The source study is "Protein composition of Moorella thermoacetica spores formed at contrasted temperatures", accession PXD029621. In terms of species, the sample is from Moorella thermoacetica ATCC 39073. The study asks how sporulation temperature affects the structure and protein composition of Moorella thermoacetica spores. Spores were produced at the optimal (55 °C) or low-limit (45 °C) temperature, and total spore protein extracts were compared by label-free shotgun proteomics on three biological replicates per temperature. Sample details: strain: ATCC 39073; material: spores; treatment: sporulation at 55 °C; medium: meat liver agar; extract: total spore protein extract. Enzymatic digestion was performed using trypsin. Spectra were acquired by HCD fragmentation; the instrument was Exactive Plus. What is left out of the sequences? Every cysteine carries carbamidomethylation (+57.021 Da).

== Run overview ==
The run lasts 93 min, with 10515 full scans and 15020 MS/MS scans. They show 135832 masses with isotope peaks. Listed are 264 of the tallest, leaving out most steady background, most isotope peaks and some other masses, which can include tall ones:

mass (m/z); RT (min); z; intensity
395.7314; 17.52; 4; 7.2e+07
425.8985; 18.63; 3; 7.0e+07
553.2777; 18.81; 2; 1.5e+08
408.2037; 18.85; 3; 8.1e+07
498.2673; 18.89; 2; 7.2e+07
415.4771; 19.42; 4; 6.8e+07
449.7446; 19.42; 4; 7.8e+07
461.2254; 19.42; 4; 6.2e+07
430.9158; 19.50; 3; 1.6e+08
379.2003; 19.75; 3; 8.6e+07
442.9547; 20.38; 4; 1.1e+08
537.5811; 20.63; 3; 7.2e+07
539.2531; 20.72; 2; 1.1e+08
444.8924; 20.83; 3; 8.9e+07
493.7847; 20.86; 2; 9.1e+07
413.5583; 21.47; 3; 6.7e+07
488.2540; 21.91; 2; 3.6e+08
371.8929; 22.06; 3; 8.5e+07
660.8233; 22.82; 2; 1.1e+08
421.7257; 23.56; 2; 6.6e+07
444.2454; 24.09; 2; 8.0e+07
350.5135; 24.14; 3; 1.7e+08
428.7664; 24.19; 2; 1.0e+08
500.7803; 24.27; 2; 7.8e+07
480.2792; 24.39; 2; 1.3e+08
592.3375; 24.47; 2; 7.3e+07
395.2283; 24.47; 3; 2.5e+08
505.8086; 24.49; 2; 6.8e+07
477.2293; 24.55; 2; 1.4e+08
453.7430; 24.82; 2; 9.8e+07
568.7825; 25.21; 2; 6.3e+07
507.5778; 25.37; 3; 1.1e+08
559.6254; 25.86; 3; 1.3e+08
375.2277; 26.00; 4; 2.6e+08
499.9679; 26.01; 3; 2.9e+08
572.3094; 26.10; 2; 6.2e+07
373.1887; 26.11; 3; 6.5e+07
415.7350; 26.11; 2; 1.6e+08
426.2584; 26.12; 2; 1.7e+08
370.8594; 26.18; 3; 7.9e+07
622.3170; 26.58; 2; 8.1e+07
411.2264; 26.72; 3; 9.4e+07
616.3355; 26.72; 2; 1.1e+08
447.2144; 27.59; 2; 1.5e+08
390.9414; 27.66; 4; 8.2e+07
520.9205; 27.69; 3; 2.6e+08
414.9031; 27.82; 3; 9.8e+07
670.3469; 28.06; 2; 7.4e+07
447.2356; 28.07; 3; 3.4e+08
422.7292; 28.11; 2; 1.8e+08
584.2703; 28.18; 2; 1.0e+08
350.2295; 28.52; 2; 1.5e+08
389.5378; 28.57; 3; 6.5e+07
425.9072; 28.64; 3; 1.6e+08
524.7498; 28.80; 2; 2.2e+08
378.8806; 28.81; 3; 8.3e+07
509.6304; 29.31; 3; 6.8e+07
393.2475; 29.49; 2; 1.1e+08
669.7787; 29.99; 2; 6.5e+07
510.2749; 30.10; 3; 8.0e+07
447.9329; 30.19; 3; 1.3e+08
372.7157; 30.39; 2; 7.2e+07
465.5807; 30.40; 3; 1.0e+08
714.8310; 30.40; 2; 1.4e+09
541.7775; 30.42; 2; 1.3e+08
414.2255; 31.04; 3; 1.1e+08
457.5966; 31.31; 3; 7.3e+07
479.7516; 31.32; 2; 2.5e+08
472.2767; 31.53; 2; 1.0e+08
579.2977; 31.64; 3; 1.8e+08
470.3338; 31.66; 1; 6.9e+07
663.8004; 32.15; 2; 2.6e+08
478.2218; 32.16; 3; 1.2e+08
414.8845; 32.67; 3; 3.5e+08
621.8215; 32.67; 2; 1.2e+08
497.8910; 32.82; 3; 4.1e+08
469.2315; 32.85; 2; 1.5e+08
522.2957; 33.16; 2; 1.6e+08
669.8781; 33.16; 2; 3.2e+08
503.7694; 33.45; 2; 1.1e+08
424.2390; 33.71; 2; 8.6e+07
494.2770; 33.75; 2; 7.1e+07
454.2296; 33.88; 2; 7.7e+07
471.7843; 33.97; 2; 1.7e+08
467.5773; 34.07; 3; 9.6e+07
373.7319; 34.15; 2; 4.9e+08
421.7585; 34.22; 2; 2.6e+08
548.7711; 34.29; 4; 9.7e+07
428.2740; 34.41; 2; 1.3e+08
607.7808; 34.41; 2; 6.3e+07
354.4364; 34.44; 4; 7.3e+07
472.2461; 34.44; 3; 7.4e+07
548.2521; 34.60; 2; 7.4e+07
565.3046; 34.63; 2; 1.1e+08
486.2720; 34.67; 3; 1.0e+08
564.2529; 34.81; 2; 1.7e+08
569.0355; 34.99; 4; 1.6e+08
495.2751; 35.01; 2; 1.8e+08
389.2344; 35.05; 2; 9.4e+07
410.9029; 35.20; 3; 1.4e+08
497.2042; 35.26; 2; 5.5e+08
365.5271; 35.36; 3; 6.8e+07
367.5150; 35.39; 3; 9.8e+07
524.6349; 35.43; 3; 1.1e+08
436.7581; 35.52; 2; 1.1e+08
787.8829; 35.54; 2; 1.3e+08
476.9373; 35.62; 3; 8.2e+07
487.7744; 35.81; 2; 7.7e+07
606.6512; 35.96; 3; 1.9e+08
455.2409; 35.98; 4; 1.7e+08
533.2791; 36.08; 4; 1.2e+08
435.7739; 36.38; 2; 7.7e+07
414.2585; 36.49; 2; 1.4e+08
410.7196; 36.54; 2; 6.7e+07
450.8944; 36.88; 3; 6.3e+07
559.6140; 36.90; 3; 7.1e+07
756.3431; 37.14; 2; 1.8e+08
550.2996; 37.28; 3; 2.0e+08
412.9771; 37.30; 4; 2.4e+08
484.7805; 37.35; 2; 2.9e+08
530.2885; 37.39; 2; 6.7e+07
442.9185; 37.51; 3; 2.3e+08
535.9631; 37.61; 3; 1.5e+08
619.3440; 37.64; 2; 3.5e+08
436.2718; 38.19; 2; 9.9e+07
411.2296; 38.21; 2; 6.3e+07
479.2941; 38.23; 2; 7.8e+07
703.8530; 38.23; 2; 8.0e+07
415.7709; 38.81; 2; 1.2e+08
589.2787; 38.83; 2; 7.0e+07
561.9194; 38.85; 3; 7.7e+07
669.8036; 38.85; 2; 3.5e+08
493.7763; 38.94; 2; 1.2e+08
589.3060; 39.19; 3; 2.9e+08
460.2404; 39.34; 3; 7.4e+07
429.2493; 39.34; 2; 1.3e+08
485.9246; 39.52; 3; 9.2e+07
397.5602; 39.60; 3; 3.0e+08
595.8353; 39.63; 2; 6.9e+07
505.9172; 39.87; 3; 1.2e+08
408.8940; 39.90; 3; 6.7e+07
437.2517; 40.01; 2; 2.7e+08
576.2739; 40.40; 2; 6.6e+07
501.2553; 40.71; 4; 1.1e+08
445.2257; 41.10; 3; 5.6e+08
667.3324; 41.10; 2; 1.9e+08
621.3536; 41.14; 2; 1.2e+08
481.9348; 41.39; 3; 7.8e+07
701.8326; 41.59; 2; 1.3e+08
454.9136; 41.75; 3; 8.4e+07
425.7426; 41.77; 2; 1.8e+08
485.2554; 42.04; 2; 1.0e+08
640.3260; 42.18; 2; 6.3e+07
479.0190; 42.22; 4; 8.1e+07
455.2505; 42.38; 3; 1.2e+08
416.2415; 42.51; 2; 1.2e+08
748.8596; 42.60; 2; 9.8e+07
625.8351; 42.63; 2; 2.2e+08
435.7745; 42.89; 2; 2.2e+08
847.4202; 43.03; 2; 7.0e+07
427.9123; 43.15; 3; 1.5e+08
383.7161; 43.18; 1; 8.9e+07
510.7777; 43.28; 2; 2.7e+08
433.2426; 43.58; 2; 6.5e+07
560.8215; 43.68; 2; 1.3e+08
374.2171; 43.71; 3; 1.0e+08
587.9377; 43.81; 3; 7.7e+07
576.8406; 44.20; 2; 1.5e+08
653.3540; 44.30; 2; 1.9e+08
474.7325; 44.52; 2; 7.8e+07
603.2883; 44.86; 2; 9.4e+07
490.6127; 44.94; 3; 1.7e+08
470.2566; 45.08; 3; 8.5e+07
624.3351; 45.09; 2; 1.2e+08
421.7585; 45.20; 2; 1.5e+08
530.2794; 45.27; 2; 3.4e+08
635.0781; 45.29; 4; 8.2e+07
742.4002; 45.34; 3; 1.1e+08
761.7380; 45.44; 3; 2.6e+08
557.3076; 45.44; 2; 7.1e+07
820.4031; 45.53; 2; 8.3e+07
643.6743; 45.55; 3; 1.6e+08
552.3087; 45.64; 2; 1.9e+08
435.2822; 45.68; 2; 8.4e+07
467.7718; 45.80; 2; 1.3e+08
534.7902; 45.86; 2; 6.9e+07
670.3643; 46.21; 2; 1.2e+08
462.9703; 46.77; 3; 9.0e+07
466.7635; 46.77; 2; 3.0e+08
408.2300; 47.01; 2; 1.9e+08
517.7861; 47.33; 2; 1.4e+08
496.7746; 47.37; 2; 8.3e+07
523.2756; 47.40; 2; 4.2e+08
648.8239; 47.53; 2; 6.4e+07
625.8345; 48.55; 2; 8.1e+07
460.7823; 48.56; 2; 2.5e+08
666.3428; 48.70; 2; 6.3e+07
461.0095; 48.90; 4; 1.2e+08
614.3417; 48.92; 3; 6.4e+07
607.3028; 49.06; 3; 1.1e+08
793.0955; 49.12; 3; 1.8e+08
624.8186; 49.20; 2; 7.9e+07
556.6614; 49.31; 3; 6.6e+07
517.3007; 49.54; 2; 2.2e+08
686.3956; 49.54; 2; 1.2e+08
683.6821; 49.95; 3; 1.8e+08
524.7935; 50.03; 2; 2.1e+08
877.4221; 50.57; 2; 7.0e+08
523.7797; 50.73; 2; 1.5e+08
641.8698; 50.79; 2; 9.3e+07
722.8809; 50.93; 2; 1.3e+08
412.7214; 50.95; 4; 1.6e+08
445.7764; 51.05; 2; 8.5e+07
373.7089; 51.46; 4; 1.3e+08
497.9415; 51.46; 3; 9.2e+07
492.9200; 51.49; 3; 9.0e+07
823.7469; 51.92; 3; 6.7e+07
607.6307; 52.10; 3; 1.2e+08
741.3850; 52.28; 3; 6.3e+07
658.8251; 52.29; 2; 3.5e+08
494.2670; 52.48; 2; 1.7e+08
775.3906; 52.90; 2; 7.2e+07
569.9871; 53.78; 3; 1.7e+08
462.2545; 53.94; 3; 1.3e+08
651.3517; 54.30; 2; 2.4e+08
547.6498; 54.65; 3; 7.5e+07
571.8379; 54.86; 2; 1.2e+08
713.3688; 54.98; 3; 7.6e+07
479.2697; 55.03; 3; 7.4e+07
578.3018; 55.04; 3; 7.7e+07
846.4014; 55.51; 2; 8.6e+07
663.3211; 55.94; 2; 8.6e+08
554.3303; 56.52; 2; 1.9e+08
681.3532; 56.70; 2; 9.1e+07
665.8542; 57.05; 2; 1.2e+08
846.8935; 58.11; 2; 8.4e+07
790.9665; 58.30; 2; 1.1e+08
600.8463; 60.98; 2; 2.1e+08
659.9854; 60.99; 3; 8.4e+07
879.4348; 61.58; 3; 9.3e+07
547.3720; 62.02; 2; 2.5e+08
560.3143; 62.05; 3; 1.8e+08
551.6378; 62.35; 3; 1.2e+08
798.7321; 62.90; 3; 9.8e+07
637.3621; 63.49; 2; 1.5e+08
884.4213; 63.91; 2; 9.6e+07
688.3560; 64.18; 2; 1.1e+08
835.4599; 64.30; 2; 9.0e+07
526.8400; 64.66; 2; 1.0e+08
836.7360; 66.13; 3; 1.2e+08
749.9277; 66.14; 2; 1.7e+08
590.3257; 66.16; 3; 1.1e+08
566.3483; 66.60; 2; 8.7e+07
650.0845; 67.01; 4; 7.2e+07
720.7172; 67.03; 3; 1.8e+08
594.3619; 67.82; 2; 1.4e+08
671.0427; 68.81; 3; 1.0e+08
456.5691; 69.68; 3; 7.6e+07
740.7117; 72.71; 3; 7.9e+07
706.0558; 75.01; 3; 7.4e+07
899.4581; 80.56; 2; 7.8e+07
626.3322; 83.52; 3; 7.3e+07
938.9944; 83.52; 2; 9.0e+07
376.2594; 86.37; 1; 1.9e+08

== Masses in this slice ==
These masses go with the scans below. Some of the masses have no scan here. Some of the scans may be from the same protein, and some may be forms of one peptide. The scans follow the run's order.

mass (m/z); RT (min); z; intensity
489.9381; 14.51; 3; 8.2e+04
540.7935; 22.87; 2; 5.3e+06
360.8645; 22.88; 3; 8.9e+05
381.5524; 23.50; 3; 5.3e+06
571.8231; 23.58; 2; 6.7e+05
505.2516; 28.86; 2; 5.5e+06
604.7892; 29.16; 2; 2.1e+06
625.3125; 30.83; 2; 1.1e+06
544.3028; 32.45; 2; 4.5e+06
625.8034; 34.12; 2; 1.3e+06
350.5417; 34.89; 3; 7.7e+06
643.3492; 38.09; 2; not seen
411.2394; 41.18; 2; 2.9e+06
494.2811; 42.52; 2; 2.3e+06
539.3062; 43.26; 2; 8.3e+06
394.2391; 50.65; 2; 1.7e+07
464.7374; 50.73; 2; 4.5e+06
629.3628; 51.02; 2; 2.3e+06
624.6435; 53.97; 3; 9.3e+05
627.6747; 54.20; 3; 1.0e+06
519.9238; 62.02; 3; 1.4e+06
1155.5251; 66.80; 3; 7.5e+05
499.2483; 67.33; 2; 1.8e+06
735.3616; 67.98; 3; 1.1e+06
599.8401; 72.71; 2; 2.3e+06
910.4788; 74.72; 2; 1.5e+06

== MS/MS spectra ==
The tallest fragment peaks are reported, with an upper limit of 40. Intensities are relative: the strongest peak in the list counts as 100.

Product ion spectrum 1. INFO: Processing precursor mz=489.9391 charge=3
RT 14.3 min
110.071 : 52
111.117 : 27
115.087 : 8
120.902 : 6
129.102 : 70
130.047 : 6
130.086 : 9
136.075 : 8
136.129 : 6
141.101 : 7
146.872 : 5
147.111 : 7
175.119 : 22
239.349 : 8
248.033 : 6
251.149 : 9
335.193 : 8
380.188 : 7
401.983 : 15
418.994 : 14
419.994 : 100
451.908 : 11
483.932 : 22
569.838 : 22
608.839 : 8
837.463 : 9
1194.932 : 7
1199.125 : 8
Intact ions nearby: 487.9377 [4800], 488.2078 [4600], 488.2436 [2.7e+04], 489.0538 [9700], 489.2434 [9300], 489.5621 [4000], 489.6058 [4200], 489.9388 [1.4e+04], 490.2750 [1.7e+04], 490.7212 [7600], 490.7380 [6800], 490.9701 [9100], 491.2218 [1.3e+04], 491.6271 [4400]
Suggested sequence: LHELHPAPGSRPR at M+1
How sure: fair, 65%
Alternative assignments: QSNPSEGRRPVLK, speculative, 10%
Matched peaks (best match): 110.071 is imm. H, 175.119 is y1, 251.149 is b2, 335.193 is y6^2+, 380.188 is b3, 451.908 is y12^3+, 483.932 is parent-NH3^3+, 608.839 is y11^2+, 837.463 is y8

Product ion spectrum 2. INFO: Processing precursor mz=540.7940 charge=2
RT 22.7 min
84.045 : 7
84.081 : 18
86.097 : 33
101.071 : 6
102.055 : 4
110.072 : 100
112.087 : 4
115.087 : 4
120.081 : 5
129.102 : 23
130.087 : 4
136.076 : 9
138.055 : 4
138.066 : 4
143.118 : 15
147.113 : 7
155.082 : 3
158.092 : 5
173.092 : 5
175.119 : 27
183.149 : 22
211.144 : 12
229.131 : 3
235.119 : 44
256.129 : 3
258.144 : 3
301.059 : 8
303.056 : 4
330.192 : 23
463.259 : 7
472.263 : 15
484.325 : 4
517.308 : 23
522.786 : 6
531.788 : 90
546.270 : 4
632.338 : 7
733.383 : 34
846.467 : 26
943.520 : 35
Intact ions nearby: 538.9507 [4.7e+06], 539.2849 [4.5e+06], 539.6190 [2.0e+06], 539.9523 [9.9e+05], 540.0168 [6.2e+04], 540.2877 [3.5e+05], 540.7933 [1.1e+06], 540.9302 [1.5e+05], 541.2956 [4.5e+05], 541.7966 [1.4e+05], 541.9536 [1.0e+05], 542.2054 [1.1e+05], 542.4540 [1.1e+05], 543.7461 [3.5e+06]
Suggested sequence: HPLTDTGLAR
How sure: firm, 99%
Matched peaks: 86.097 is imm. L/I, 110.072 is imm. H, 112.087 is imm. R-NH3, 158.092 is y1-NH3, 175.119 is y1, 183.149 is PL-CO internal, 211.144 is PL internal, 229.131 is y2-NH3, 235.119 is b2, 330.192 is b3-H2O, 463.259 is y9-H2O^2+, 472.263 is y9^2+, 517.308 is y5, 531.788 is parent-H2O^2+, 546.270 is b5-H2O, 632.338 is y6, 733.383 is y7, 846.467 is y8, 943.520 is y9

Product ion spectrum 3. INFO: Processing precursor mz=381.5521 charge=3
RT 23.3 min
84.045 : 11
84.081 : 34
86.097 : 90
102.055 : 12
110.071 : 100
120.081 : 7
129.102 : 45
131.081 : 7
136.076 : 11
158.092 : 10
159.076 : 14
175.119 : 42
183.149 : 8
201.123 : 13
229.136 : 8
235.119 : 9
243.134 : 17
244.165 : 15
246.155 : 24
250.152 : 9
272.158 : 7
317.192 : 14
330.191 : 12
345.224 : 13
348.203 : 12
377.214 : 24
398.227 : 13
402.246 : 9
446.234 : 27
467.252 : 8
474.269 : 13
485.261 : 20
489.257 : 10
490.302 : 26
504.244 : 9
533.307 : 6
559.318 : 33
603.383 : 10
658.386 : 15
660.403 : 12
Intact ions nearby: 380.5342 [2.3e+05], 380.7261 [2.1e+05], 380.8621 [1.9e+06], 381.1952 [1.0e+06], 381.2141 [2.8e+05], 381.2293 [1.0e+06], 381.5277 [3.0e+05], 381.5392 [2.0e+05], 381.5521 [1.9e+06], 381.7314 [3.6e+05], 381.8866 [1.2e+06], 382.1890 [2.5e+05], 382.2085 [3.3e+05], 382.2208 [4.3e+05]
Suggested sequence: HPLHVLEAAR
How sure: firm, 99%
Matched peaks: 84.045 is imm. E-H2O, 86.097 is imm. L/I, 102.055 is imm. E, 110.071 is imm. H, 158.092 is y1-NH3, 175.119 is y1, 235.119 is b2, 243.134 is b4^2+, 246.155 is y2, 317.192 is y3, 330.191 is b3-H2O, 348.203 is b3, 398.227 is y7^2+, 446.234 is y4, 467.252 is b4-H2O, 485.261 is b4, 559.318 is y5, 658.386 is y6

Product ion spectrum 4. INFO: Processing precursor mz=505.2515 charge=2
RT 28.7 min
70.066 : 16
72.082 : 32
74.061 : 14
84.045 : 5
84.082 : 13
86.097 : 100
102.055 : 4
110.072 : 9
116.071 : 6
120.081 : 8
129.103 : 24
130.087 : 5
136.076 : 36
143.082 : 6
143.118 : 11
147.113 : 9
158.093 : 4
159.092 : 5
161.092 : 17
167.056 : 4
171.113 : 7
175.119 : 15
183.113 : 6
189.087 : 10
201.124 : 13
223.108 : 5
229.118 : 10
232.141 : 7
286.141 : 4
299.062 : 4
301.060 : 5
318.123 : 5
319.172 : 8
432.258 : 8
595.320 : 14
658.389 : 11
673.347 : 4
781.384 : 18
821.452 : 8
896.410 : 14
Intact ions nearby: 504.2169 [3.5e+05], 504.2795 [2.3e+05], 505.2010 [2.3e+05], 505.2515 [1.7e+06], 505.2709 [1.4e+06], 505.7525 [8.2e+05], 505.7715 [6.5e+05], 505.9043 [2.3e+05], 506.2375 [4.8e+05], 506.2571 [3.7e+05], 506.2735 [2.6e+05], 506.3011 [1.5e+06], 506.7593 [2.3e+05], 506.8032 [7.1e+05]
Suggested sequence: IDGEYISGR
How sure: firm, 99%
Matched peaks: 84.045 is imm. E-H2O, 86.097 is imm. L/I, 102.055 is imm. E, 136.076 is imm. Y, 158.093 is y1-NH3, 175.119 is y1, 201.124 is a2, 229.118 is b2, 232.141 is y2, 286.141 is b3, 319.172 is y3, 432.258 is y4, 595.320 is y5, 781.384 is y7, 896.410 is y8

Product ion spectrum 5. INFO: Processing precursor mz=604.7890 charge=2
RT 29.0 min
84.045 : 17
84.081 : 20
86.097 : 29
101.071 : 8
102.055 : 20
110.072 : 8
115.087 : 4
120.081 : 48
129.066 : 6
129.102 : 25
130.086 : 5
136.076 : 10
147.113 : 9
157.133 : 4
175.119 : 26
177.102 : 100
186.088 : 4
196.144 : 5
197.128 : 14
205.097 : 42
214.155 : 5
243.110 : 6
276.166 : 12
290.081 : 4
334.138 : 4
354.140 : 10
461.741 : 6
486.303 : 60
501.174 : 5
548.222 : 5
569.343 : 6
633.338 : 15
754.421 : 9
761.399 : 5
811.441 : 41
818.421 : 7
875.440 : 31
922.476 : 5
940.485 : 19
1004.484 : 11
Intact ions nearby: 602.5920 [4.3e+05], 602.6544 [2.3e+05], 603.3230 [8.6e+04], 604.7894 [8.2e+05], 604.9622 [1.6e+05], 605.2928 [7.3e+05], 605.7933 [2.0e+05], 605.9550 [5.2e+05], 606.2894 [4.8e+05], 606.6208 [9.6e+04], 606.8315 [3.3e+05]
Suggested sequence: GFEGGQM(ox)PLTR
How sure: firm, 99%
Matched peaks: 84.045 is imm. E-H2O, 86.097 is imm. L/I, 101.071 is imm. Q, 102.055 is imm. E, 120.081 is imm. F, 175.119 is y1, 177.102 is a2, 186.088 is GQ internal, 205.097 is b2, 243.110 is GGQ internal, 276.166 is y2, 334.138 is b3, 486.303 is y4, 569.343 is y5-CH4SO, 633.338 is y5, 754.421 is y7-CH4SO, 761.399 is y6, 811.441 is y8-CH4SO, 818.421 is y7, 875.440 is y8, 940.485 is y9-CH4SO, 1004.484 is y9

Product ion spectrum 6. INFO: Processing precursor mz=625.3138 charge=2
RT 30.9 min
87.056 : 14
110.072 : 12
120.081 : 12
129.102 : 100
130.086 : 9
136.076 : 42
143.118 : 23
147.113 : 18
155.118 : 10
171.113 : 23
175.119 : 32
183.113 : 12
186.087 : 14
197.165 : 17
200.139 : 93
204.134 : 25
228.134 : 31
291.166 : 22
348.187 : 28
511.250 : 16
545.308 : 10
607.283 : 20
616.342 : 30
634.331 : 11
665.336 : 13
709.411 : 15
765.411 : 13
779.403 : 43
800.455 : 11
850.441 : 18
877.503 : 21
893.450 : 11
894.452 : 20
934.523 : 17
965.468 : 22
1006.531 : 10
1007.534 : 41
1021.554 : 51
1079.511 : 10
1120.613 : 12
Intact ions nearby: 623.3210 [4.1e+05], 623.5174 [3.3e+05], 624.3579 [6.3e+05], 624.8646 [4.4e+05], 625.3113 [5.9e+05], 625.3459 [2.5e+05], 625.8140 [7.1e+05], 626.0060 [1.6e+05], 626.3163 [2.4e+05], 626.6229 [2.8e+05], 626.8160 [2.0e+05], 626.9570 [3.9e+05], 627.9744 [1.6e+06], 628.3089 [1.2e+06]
Suggested sequence: VANDAYAEQLR
How sure: firm, 99%
Matched peaks: 87.056 is imm. N, 136.076 is imm. Y, 143.118 is a2, 171.113 is b2, 175.119 is y1, 545.308 is y4, 616.342 is y5, 779.403 is y6, 850.441 is y7, 965.468 is y8, 1079.511 is y9

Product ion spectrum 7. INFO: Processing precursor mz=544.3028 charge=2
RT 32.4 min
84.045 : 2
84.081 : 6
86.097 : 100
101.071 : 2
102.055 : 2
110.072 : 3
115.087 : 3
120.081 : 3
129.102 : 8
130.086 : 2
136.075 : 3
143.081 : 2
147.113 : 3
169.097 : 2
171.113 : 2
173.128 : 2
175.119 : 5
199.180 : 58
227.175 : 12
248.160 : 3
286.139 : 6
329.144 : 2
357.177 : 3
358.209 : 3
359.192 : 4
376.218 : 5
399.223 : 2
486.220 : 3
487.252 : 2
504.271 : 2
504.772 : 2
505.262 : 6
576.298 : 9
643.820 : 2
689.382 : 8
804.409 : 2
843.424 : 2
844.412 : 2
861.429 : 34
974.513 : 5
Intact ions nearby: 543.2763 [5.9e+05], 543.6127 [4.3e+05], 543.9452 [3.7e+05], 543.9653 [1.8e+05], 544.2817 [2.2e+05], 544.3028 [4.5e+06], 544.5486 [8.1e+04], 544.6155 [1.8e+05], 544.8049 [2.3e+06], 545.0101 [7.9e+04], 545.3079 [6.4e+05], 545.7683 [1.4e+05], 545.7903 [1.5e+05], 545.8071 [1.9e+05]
Suggested sequence: IIGDIAEQTK
How sure: firm, 99%
Matched peaks: 84.045 is imm. E-H2O, 84.081 is imm. K-NH3, 86.097 is imm. L/I, 101.071 is imm. Q, 102.055 is imm. E, 129.102 is y1-H2O, 130.086 is y1-NH3, 147.113 is y1, 171.113 is IG internal, 199.180 is a2, 227.175 is b2, 248.160 is y2, 286.139 is IGD internal, 329.144 is AEQ internal, 357.177 is GDIA internal, 358.209 is y3-H2O, 359.192 is y3-NH3, 376.218 is y3, 399.223 is b4, 487.252 is y4-H2O, 505.262 is y4, 576.298 is y5, 689.382 is y6, 804.409 is y7, 843.424 is y8-H2O, 861.429 is y8, 974.513 is y9

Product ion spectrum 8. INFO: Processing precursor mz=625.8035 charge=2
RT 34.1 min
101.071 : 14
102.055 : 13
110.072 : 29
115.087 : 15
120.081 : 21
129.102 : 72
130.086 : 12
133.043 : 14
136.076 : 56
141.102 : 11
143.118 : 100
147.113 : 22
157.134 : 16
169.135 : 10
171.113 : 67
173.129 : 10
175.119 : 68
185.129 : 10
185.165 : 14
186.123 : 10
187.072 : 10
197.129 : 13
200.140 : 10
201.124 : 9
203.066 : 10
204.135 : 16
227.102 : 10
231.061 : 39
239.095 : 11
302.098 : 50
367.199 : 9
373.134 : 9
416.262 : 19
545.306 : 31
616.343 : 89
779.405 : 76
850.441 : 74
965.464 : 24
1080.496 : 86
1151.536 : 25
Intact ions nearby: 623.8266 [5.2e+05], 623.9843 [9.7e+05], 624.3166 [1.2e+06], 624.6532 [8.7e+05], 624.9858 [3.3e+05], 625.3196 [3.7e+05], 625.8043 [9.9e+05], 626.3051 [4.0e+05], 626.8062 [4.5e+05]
Relative to scan 6, the neutral mass is about 0.98 Da heavier. Shared peaks include scan 6's b2, y1, y4, y5, y6, y7 and y8. Shifted by that mass: that scan's y9 to 1080.496.
Suggested sequence: VAN(deam)DAYAEQLR
How sure: firm, 99%
Matched peaks: 101.071 is imm. Q, 102.055 is imm. E, 136.076 is imm. Y, 143.118 is a2, 171.113 is b2, 175.119 is y1, 187.072 is AN(deam) internal, 203.066 is N(deam)D-CO internal, 231.061 is N(deam)D internal, 302.098 is AN(deam)D internal, 373.134 is AN(deam)DA internal, 416.262 is y3, 545.306 is y4, 616.343 is y5, 779.405 is y6, 850.441 is y7, 965.464 is y8, 1080.496 is y9, 1151.536 is y10

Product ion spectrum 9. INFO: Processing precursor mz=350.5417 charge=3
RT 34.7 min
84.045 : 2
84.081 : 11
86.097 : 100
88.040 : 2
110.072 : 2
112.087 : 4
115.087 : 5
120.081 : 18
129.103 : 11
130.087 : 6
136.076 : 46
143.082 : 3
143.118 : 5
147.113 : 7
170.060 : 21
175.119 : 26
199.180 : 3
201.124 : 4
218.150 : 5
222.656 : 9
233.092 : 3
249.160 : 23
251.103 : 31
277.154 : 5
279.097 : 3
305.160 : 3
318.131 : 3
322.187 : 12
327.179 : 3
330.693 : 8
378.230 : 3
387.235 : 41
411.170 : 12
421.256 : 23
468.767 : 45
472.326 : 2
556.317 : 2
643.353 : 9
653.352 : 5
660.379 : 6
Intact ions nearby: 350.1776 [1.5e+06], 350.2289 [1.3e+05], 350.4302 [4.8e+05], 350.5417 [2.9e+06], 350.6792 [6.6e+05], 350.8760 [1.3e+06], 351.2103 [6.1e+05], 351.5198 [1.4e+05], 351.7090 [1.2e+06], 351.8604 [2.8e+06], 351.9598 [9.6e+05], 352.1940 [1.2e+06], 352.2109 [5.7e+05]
Suggested sequence: IYLSEIRR
How sure: firm, 99%
Matched peaks: 84.045 is imm. E-H2O, 86.097 is imm. L/I, 112.087 is imm. R-NH3, 136.076 is imm. Y, 175.119 is y1, 201.124 is LS internal, 222.656 is y3^2+, 249.160 is a2, 277.154 is b2, 330.693 is y5^2+, 378.230 is y6-H2O^2+, 387.235 is y6^2+, 468.767 is y7^2+, 556.317 is y4-NH3, 643.353 is y5-NH3, 660.379 is y5

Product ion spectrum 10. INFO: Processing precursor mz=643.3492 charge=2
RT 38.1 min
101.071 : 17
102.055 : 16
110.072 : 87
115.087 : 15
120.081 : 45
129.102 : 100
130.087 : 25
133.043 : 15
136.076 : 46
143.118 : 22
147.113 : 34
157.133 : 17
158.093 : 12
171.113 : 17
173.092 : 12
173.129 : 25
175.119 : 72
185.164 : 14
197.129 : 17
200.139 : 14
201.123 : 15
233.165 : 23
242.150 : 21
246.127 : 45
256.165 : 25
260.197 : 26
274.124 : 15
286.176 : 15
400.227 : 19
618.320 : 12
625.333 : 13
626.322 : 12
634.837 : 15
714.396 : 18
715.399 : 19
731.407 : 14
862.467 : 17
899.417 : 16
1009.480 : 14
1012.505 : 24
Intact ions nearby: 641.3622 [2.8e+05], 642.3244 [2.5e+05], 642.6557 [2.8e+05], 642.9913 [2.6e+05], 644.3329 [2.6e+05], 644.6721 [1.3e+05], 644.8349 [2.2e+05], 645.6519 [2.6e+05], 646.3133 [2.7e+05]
Suggested sequence: QLAHYQGLDLK
How sure: tentative, 40%
Alternative assignments: AGLDLSGM(ox)HKLK, speculative, 25%
Matched peaks (best match): 101.071 is a1, 110.072 is imm. H, 129.102 is y1-H2O, 130.087 is y1-NH3, 136.076 is imm. Y, 147.113 is y1, 242.150 is b2, 260.197 is y2, 634.837 is parent-NH3^2+, 1009.480 is b9-NH3

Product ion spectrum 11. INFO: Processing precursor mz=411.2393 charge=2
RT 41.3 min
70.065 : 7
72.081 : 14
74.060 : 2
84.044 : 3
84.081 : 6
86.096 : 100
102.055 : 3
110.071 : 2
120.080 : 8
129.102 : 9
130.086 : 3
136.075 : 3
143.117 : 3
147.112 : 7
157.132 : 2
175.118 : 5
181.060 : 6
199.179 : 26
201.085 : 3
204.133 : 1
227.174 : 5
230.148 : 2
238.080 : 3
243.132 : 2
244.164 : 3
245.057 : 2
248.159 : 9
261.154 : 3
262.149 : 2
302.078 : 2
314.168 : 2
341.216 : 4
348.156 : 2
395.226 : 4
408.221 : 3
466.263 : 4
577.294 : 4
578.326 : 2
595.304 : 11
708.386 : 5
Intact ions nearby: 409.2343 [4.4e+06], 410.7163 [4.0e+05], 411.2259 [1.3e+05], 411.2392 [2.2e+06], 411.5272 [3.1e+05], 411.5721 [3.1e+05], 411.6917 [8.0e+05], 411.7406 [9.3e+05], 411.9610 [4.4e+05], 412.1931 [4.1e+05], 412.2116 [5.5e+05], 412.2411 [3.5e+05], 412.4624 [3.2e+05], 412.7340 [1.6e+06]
Suggested sequence: LLEAFTK
How sure: good, 90%
Matched peaks: 74.060 is imm. T, 84.044 is imm. E-H2O, 84.081 is imm. K-NH3, 86.096 is imm. L/I, 102.055 is imm. E, 120.080 is imm. F, 129.102 is y1-H2O, 130.086 is y1-NH3, 147.112 is y1, 199.179 is a2, 201.085 is EA internal, 227.174 is b2, 230.148 is y2-H2O, 243.132 is LE internal, 248.159 is y2, 314.168 is LEA internal, 395.226 is y3, 466.263 is y4, 577.294 is y5-H2O, 595.304 is y5, 708.386 is y6

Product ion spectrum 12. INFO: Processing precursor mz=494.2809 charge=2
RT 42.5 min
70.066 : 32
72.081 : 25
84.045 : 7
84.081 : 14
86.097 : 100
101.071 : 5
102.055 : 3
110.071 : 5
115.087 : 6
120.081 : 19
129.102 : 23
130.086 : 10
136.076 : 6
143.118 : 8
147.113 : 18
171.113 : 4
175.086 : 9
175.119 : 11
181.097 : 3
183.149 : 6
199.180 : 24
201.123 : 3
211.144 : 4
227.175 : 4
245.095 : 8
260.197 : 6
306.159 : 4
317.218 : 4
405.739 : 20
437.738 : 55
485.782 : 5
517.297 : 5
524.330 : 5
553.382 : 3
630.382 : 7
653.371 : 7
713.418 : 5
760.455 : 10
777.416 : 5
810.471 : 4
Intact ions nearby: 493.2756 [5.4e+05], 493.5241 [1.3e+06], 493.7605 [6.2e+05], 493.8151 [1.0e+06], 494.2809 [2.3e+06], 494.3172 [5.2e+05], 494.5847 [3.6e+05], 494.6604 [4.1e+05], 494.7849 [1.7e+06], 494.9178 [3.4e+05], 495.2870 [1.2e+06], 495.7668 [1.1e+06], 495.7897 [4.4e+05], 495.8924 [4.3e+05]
Suggested sequence: IPM(ox)IAEGLK
How sure: firm, 99%
Matched peaks: 70.066 is imm. P, 84.045 is imm. E-H2O, 84.081 is imm. K-NH3, 86.097 is imm. L/I, 102.055 is imm. E, 129.102 is y1-H2O, 130.086 is y1-NH3, 143.118 is GL-CO internal, 147.113 is y1, 171.113 is GL internal, 183.149 is a2, 211.144 is b2, 245.095 is PM(ox) internal, 260.197 is y2, 317.218 is y3, 405.739 is y8-CH4SO^2+, 437.738 is y8^2+, 517.297 is y5, 630.382 is y6, 713.418 is y7-CH4SO, 777.416 is y7, 810.471 is y8-CH4SO

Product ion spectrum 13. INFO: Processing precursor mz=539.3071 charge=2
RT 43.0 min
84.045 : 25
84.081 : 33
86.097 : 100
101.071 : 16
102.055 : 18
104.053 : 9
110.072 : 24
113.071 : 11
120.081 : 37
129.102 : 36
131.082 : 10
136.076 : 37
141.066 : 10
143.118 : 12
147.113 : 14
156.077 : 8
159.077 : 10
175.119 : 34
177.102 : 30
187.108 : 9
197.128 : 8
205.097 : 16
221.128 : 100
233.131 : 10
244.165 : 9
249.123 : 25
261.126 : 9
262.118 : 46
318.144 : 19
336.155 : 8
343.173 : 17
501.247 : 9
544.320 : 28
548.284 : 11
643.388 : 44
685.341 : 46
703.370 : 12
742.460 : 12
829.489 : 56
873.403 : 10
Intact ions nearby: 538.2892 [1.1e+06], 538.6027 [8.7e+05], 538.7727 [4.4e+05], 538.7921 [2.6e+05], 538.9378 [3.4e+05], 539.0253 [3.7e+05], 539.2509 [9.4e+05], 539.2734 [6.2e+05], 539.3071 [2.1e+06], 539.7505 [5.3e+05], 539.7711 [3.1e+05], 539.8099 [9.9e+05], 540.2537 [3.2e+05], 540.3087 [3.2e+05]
Suggested sequence: TFSVVAQAVR
How sure: firm, 99%
Matched peaks: 84.045 is imm. Q-NH3, 101.071 is imm. Q, 120.081 is imm. F, 175.119 is y1, 221.128 is a2, 249.123 is b2, 318.144 is b3-H2O, 336.155 is b3, 544.320 is y5, 643.388 is y6, 742.460 is y7, 829.489 is y8

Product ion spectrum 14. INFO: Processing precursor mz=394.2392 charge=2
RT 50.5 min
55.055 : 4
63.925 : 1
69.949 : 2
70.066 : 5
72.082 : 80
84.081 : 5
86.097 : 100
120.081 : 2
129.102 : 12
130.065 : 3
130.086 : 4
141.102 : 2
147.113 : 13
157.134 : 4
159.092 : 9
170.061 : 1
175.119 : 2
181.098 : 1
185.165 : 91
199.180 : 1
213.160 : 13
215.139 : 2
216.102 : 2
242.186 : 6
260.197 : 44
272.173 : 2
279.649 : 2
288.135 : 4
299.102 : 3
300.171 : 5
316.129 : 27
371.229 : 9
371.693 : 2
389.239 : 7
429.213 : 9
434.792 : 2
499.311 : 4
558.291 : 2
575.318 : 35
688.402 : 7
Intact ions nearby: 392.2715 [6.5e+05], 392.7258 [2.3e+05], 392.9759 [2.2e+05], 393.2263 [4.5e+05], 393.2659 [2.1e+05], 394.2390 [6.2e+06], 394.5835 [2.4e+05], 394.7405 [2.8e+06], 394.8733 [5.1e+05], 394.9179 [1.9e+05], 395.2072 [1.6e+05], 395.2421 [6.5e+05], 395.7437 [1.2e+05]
Suggested sequence: KNGVEIK
How sure: speculative, 35%
Matched peaks: 72.082 is imm. V, 84.081 is imm. K-NH3, 86.097 is imm. L/I, 129.102 is y1-H2O, 130.086 is y1-NH3, 147.113 is y1, 242.186 is y2-H2O, 260.197 is y2, 272.173 is a3, 300.171 is b3, 371.229 is y3-H2O, 389.239 is y3

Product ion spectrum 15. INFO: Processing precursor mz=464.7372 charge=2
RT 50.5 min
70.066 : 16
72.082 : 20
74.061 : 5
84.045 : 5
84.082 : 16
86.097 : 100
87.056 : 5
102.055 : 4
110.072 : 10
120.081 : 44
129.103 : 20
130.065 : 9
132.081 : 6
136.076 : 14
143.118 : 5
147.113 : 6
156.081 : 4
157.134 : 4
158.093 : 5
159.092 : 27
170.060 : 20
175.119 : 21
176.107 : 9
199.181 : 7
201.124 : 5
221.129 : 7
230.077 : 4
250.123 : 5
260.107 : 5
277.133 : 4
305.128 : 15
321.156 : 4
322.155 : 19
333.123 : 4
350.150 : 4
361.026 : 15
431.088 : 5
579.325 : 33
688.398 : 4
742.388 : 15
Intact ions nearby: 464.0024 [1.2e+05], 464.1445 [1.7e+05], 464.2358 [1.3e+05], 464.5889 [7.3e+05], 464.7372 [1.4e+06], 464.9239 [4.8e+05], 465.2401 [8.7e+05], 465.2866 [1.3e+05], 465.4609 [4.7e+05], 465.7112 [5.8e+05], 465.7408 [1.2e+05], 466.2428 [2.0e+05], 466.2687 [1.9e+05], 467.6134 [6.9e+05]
Suggested sequence: WYLGAYR
How sure: firm, 98%
Matched peaks: 86.097 is imm. L/I, 136.076 is imm. Y, 158.093 is y1-NH3, 159.092 is imm. W, 175.119 is y1, 321.156 is y2-NH3, 322.155 is a2, 350.150 is b2, 579.325 is y5, 742.388 is y6

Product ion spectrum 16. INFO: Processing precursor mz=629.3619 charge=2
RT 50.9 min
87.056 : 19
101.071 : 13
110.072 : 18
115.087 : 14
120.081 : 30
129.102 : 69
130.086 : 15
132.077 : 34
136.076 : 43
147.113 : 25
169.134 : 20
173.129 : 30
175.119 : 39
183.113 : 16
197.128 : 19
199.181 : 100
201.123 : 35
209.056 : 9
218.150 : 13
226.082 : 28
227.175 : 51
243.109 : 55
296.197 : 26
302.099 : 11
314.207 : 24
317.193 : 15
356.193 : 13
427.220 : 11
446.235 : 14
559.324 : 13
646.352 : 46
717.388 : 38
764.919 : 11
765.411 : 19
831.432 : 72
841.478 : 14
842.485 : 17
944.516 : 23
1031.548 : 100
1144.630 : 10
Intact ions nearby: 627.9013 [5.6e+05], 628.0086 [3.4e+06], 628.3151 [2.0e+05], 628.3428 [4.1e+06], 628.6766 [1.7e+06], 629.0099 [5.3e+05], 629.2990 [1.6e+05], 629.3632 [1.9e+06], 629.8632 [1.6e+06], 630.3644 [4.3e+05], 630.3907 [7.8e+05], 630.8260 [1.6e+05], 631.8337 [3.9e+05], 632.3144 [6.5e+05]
Suggested sequence: ILSLNASIEAAR
How sure: firm, 99%
Matched peaks: 87.056 is imm. N, 173.129 is LS-CO internal, 175.119 is y1, 183.113 is LS-H2O internal, 199.181 is a2, 201.123 is LS internal, 227.175 is b2, 296.197 is b3-H2O, 314.207 is b3, 317.193 is y3, 446.235 is y4, 559.324 is y5, 646.352 is y6, 717.388 is y7, 831.432 is y8, 944.516 is y9, 1031.548 is y10, 1144.630 is y11

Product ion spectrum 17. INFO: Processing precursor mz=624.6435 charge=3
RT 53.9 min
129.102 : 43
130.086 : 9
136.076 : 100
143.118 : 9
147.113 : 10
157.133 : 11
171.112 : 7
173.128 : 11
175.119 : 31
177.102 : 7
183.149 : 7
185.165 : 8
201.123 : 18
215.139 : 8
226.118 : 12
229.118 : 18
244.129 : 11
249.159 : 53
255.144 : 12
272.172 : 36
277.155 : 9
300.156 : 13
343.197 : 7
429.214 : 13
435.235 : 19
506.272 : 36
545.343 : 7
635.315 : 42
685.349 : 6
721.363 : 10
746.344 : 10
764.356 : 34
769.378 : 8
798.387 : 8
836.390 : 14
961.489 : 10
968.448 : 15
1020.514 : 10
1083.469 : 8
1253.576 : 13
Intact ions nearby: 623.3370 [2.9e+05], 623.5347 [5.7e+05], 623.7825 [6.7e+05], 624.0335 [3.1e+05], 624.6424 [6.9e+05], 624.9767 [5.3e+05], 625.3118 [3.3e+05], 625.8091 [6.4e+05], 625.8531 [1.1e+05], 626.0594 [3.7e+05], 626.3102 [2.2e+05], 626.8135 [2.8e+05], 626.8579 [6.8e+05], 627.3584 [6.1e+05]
Suggested sequence: YIDKVGLDGFEEAYPR
How sure: firm, 99%
Matched peaks: 136.076 is imm. Y, 143.118 is GL-CO internal, 171.112 is GL internal, 175.119 is y1, 201.123 is ID-CO internal, 229.118 is ID internal, 244.129 is DK internal, 249.159 is a2, 255.144 is y2-NH3, 272.172 is y2, 277.155 is b2, 343.197 is DKV internal, 435.235 is y3, 506.272 is y4, 635.315 is y5, 746.344 is y6-H2O, 764.356 is y6, 798.387 is y14^2+, 968.448 is y8, 1083.469 is y9, 1253.576 is y11

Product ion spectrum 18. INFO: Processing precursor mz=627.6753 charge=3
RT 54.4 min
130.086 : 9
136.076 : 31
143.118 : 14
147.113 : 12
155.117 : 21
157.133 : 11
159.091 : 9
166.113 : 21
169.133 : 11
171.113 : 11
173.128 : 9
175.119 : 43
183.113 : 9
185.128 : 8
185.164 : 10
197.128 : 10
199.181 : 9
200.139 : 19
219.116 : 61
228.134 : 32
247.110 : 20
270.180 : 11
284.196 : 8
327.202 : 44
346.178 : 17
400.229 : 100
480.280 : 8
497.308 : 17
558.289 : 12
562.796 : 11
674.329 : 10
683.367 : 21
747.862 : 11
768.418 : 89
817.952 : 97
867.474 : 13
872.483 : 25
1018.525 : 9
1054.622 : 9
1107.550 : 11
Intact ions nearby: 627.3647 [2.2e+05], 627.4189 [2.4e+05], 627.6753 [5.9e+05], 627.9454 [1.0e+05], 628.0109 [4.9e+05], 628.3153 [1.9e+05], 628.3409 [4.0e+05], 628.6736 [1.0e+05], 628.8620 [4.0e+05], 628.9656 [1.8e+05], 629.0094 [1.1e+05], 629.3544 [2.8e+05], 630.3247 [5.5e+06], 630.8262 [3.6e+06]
Suggested sequence: M(ox)VVGLIQPSRGEIFYR
How sure: good, 90%
Matched peaks: 136.076 is imm. Y, 143.118 is GL-CO internal, 171.113 is GL internal, 175.119 is y1, 183.113 is b2-CH4SO, 219.116 is a2, 247.110 is b2, 270.180 is VGL internal, 284.196 is GLI internal, 346.178 is b3, 562.796 is y9^2+, 683.367 is y11^2+, 768.418 is y13^2+, 817.952 is y14^2+, 1107.550 is y9-NH3

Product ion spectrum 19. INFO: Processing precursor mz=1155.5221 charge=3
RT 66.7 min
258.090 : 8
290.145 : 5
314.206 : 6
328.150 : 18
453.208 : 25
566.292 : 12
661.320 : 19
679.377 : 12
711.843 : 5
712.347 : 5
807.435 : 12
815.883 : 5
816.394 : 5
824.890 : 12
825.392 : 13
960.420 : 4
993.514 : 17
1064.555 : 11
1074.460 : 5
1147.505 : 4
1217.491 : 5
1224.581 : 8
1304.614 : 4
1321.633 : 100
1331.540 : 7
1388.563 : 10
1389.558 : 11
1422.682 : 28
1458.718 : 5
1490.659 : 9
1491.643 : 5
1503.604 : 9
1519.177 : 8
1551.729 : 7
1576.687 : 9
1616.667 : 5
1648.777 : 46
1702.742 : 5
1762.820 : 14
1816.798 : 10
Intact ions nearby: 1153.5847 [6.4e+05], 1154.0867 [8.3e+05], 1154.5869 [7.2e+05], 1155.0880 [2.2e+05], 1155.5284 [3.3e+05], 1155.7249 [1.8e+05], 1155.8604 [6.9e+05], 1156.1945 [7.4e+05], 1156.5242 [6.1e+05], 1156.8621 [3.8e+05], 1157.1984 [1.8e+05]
Suggested sequence: no peptide assigned

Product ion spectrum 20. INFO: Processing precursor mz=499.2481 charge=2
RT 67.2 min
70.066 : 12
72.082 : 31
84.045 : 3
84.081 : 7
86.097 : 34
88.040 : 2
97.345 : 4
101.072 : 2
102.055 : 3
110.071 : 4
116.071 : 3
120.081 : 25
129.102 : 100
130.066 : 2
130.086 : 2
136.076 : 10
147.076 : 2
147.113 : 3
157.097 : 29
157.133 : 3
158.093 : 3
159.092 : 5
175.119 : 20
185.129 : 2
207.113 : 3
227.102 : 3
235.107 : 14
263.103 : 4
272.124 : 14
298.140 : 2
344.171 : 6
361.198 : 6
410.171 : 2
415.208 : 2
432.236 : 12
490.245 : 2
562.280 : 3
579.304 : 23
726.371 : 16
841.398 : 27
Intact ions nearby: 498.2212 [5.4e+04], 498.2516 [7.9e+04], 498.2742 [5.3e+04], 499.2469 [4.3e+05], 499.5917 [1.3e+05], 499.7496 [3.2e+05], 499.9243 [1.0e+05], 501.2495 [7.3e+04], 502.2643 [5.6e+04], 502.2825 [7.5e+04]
Suggested sequence: GVDFFAWR
How sure: firm, 99%
Matched peaks: 72.082 is imm. V, 88.040 is imm. D, 120.081 is imm. F, 129.102 is a2, 157.097 is b2, 158.093 is y1-NH3, 159.092 is imm. W, 175.119 is y1, 235.107 is DF-CO internal, 263.103 is DF internal, 272.124 is b3, 344.171 is y2-NH3, 361.198 is y2, 410.171 is DFF internal, 415.208 is y3-NH3, 432.236 is y3, 490.245 is parent-H2O^2+, 562.280 is y4-NH3, 579.304 is y4, 726.371 is y5, 841.398 is y6

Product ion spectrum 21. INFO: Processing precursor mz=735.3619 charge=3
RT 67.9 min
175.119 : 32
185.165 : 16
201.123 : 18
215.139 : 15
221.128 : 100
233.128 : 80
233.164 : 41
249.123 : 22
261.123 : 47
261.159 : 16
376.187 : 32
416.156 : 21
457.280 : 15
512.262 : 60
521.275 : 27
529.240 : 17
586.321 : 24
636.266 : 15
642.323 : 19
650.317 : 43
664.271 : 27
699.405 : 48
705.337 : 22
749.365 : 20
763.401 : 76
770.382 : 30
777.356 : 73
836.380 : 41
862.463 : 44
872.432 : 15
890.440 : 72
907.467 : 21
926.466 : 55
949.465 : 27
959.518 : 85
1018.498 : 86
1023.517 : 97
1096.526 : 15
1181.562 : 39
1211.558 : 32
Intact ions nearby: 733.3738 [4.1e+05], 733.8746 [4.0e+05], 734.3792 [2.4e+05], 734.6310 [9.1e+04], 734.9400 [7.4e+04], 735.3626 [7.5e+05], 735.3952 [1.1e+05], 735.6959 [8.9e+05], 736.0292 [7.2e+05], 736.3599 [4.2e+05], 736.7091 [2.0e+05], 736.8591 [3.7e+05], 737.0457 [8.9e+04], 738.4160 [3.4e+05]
Suggested sequence: TFYDHLLQYPYLENM(ox)IK
How sure: firm, 99%
Matched peaks: 221.128 is a2, 233.128 is YP-CO internal, 249.123 is b2, 261.123 is YP internal, 416.156 is YDH internal, 512.262 is y8^2+, 521.275 is y4, 529.240 is YDHL internal, 586.321 is y5-CH4SO, 650.317 is y5, 664.271 is b5, 699.405 is y6-CH4SO, 749.365 is a6, 763.401 is y6, 777.356 is b6, 862.463 is y7-CH4SO, 872.432 is b7-H2O, 890.440 is b7, 926.466 is y7, 959.518 is y8-CH4SO, 1018.498 is b8, 1023.517 is y8, 1181.562 is b9
Likely also present: FLDFIMSDEVQK, charge 2, m/z 736.36; its peaks: 261.159 is b2, 376.187 is b3, 705.337 is y6, 836.380 is y7, 949.465 is y8, 1096.526 is y9, 1211.558 is y10

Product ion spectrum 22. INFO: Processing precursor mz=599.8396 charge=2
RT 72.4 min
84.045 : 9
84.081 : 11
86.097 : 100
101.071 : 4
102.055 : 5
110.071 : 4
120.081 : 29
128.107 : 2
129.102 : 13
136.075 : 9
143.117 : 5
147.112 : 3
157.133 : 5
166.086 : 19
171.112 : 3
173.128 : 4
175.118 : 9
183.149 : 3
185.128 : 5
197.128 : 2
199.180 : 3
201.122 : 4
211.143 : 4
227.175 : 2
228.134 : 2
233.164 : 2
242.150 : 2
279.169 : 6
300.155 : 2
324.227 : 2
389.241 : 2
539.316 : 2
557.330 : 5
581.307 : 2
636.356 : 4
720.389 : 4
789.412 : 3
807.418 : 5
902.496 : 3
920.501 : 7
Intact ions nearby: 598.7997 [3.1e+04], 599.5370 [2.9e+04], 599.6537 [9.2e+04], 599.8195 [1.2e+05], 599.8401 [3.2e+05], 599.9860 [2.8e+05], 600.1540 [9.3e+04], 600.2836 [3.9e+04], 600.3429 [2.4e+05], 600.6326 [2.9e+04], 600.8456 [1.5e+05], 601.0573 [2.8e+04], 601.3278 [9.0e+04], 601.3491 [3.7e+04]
Suggested sequence: VTDKIYSLLF
How sure: firm, 99%
Matched peaks: 84.081 is imm. K-NH3, 86.097 is imm. L/I, 120.081 is imm. F, 136.075 is imm. Y, 166.086 is y1, 173.128 is a2, 199.180 is LL-CO internal, 201.122 is b2, 227.175 is LL internal, 279.169 is y2, 539.316 is b5-H2O, 557.330 is b5, 720.389 is b6, 789.412 is b7-H2O, 807.418 is b7, 902.496 is b8-H2O, 920.501 is b8

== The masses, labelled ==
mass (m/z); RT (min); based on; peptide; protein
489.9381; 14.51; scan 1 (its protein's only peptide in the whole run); LHELHPAPGSRPR at M+1 (uncertain); rplO, if the peptide is right (rests on one peptide)
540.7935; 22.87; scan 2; HPLTDTGLAR; tal
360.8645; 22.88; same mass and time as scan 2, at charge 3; HPLTDTGLAR; tal
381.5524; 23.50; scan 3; HPLHVLEAAR; tal
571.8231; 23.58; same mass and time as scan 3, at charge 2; HPLHVLEAAR; tal
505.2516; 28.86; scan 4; IDGEYISGR; Methyl-accepting chemotaxis sensory transducer (Q2RKY7)
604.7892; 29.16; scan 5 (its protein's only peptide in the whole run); GFEGGQM(ox)PLTR; rplO (rests on one peptide)
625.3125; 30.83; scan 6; VANDAYAEQLR; Methyl-accepting chemotaxis sensory transducer (Q2RKY7)
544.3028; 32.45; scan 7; IIGDIAEQTK; Methyl-accepting chemotaxis sensory transducer (Q2RKY7)
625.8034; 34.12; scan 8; VAN(deam)DAYAEQLR; Methyl-accepting chemotaxis sensory transducer (Q2RKY7)
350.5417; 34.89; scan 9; IYLSEIRR; Methyl-accepting chemotaxis sensory transducer (Q2RKY7)
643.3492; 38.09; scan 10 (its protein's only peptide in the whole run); QLAHYQGLDLK (only a guess); coaX, if the peptide is right (rests on one peptide)
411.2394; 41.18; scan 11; LLEAFTK; Methyl-accepting chemotaxis sensory transducer (Q2RKY7)
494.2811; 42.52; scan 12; IPM(ox)IAEGLK; tal
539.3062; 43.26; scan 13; TFSVVAQAVR; Methyl-accepting chemotaxis sensory transducer (Q2RKY7)
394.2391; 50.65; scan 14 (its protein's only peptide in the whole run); KNGVEIK (only a guess); lpd, if the peptide is right (rests on one peptide)
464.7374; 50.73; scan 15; WYLGAYR; Methyl-accepting chemotaxis sensory transducer (Q2RKY7)
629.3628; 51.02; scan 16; ILSLNASIEAAR; Methyl-accepting chemotaxis sensory transducer (Q2RKY7)
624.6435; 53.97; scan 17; YIDKVGLDGFEEAYPR; ABC transporter related protein (Q2RLE9)
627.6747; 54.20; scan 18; M(ox)VVGLIQPSRGEIFYR; ABC transporter related protein (Q2RLE9)
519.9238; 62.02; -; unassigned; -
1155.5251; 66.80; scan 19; unassigned; -
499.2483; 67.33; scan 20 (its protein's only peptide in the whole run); GVDFFAWR; Beta-lactamase-like protein (Q2RJ19) (rests on one peptide)
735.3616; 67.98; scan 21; TFYDHLLQYPYLENM(ox)IK; Methyl-accepting chemotaxis sensory transducer (Q2RKY7)
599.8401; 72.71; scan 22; VTDKIYSLLF; ABC transporter related protein (Q2RLE9)
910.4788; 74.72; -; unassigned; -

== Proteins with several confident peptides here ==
- Scans 2, 3 and 12: 3 peptides of Probable transaldolase (tal, Q2RFV4). These scans cover residues 84-92, 167-176 and 195-204 of its 215 residues.
- Scans 4, 6, 7, 8, 9, 11, 13, 15, 16 and 21: 9 peptides of Methyl-accepting chemotaxis sensory transducer (Moth_0572, Q2RKY7). These scans cover residues 2-12, 41-57, 81-89, 105-119, 135-141, 175-196 and 203-212 of its 245 residues.
- Scans 17, 18 and 22: 3 peptides of ABC transporter related protein (Moth_0406, Q2RLE9). These scans cover residues 52-67, 118-133 and 240-249 of its 249 residues.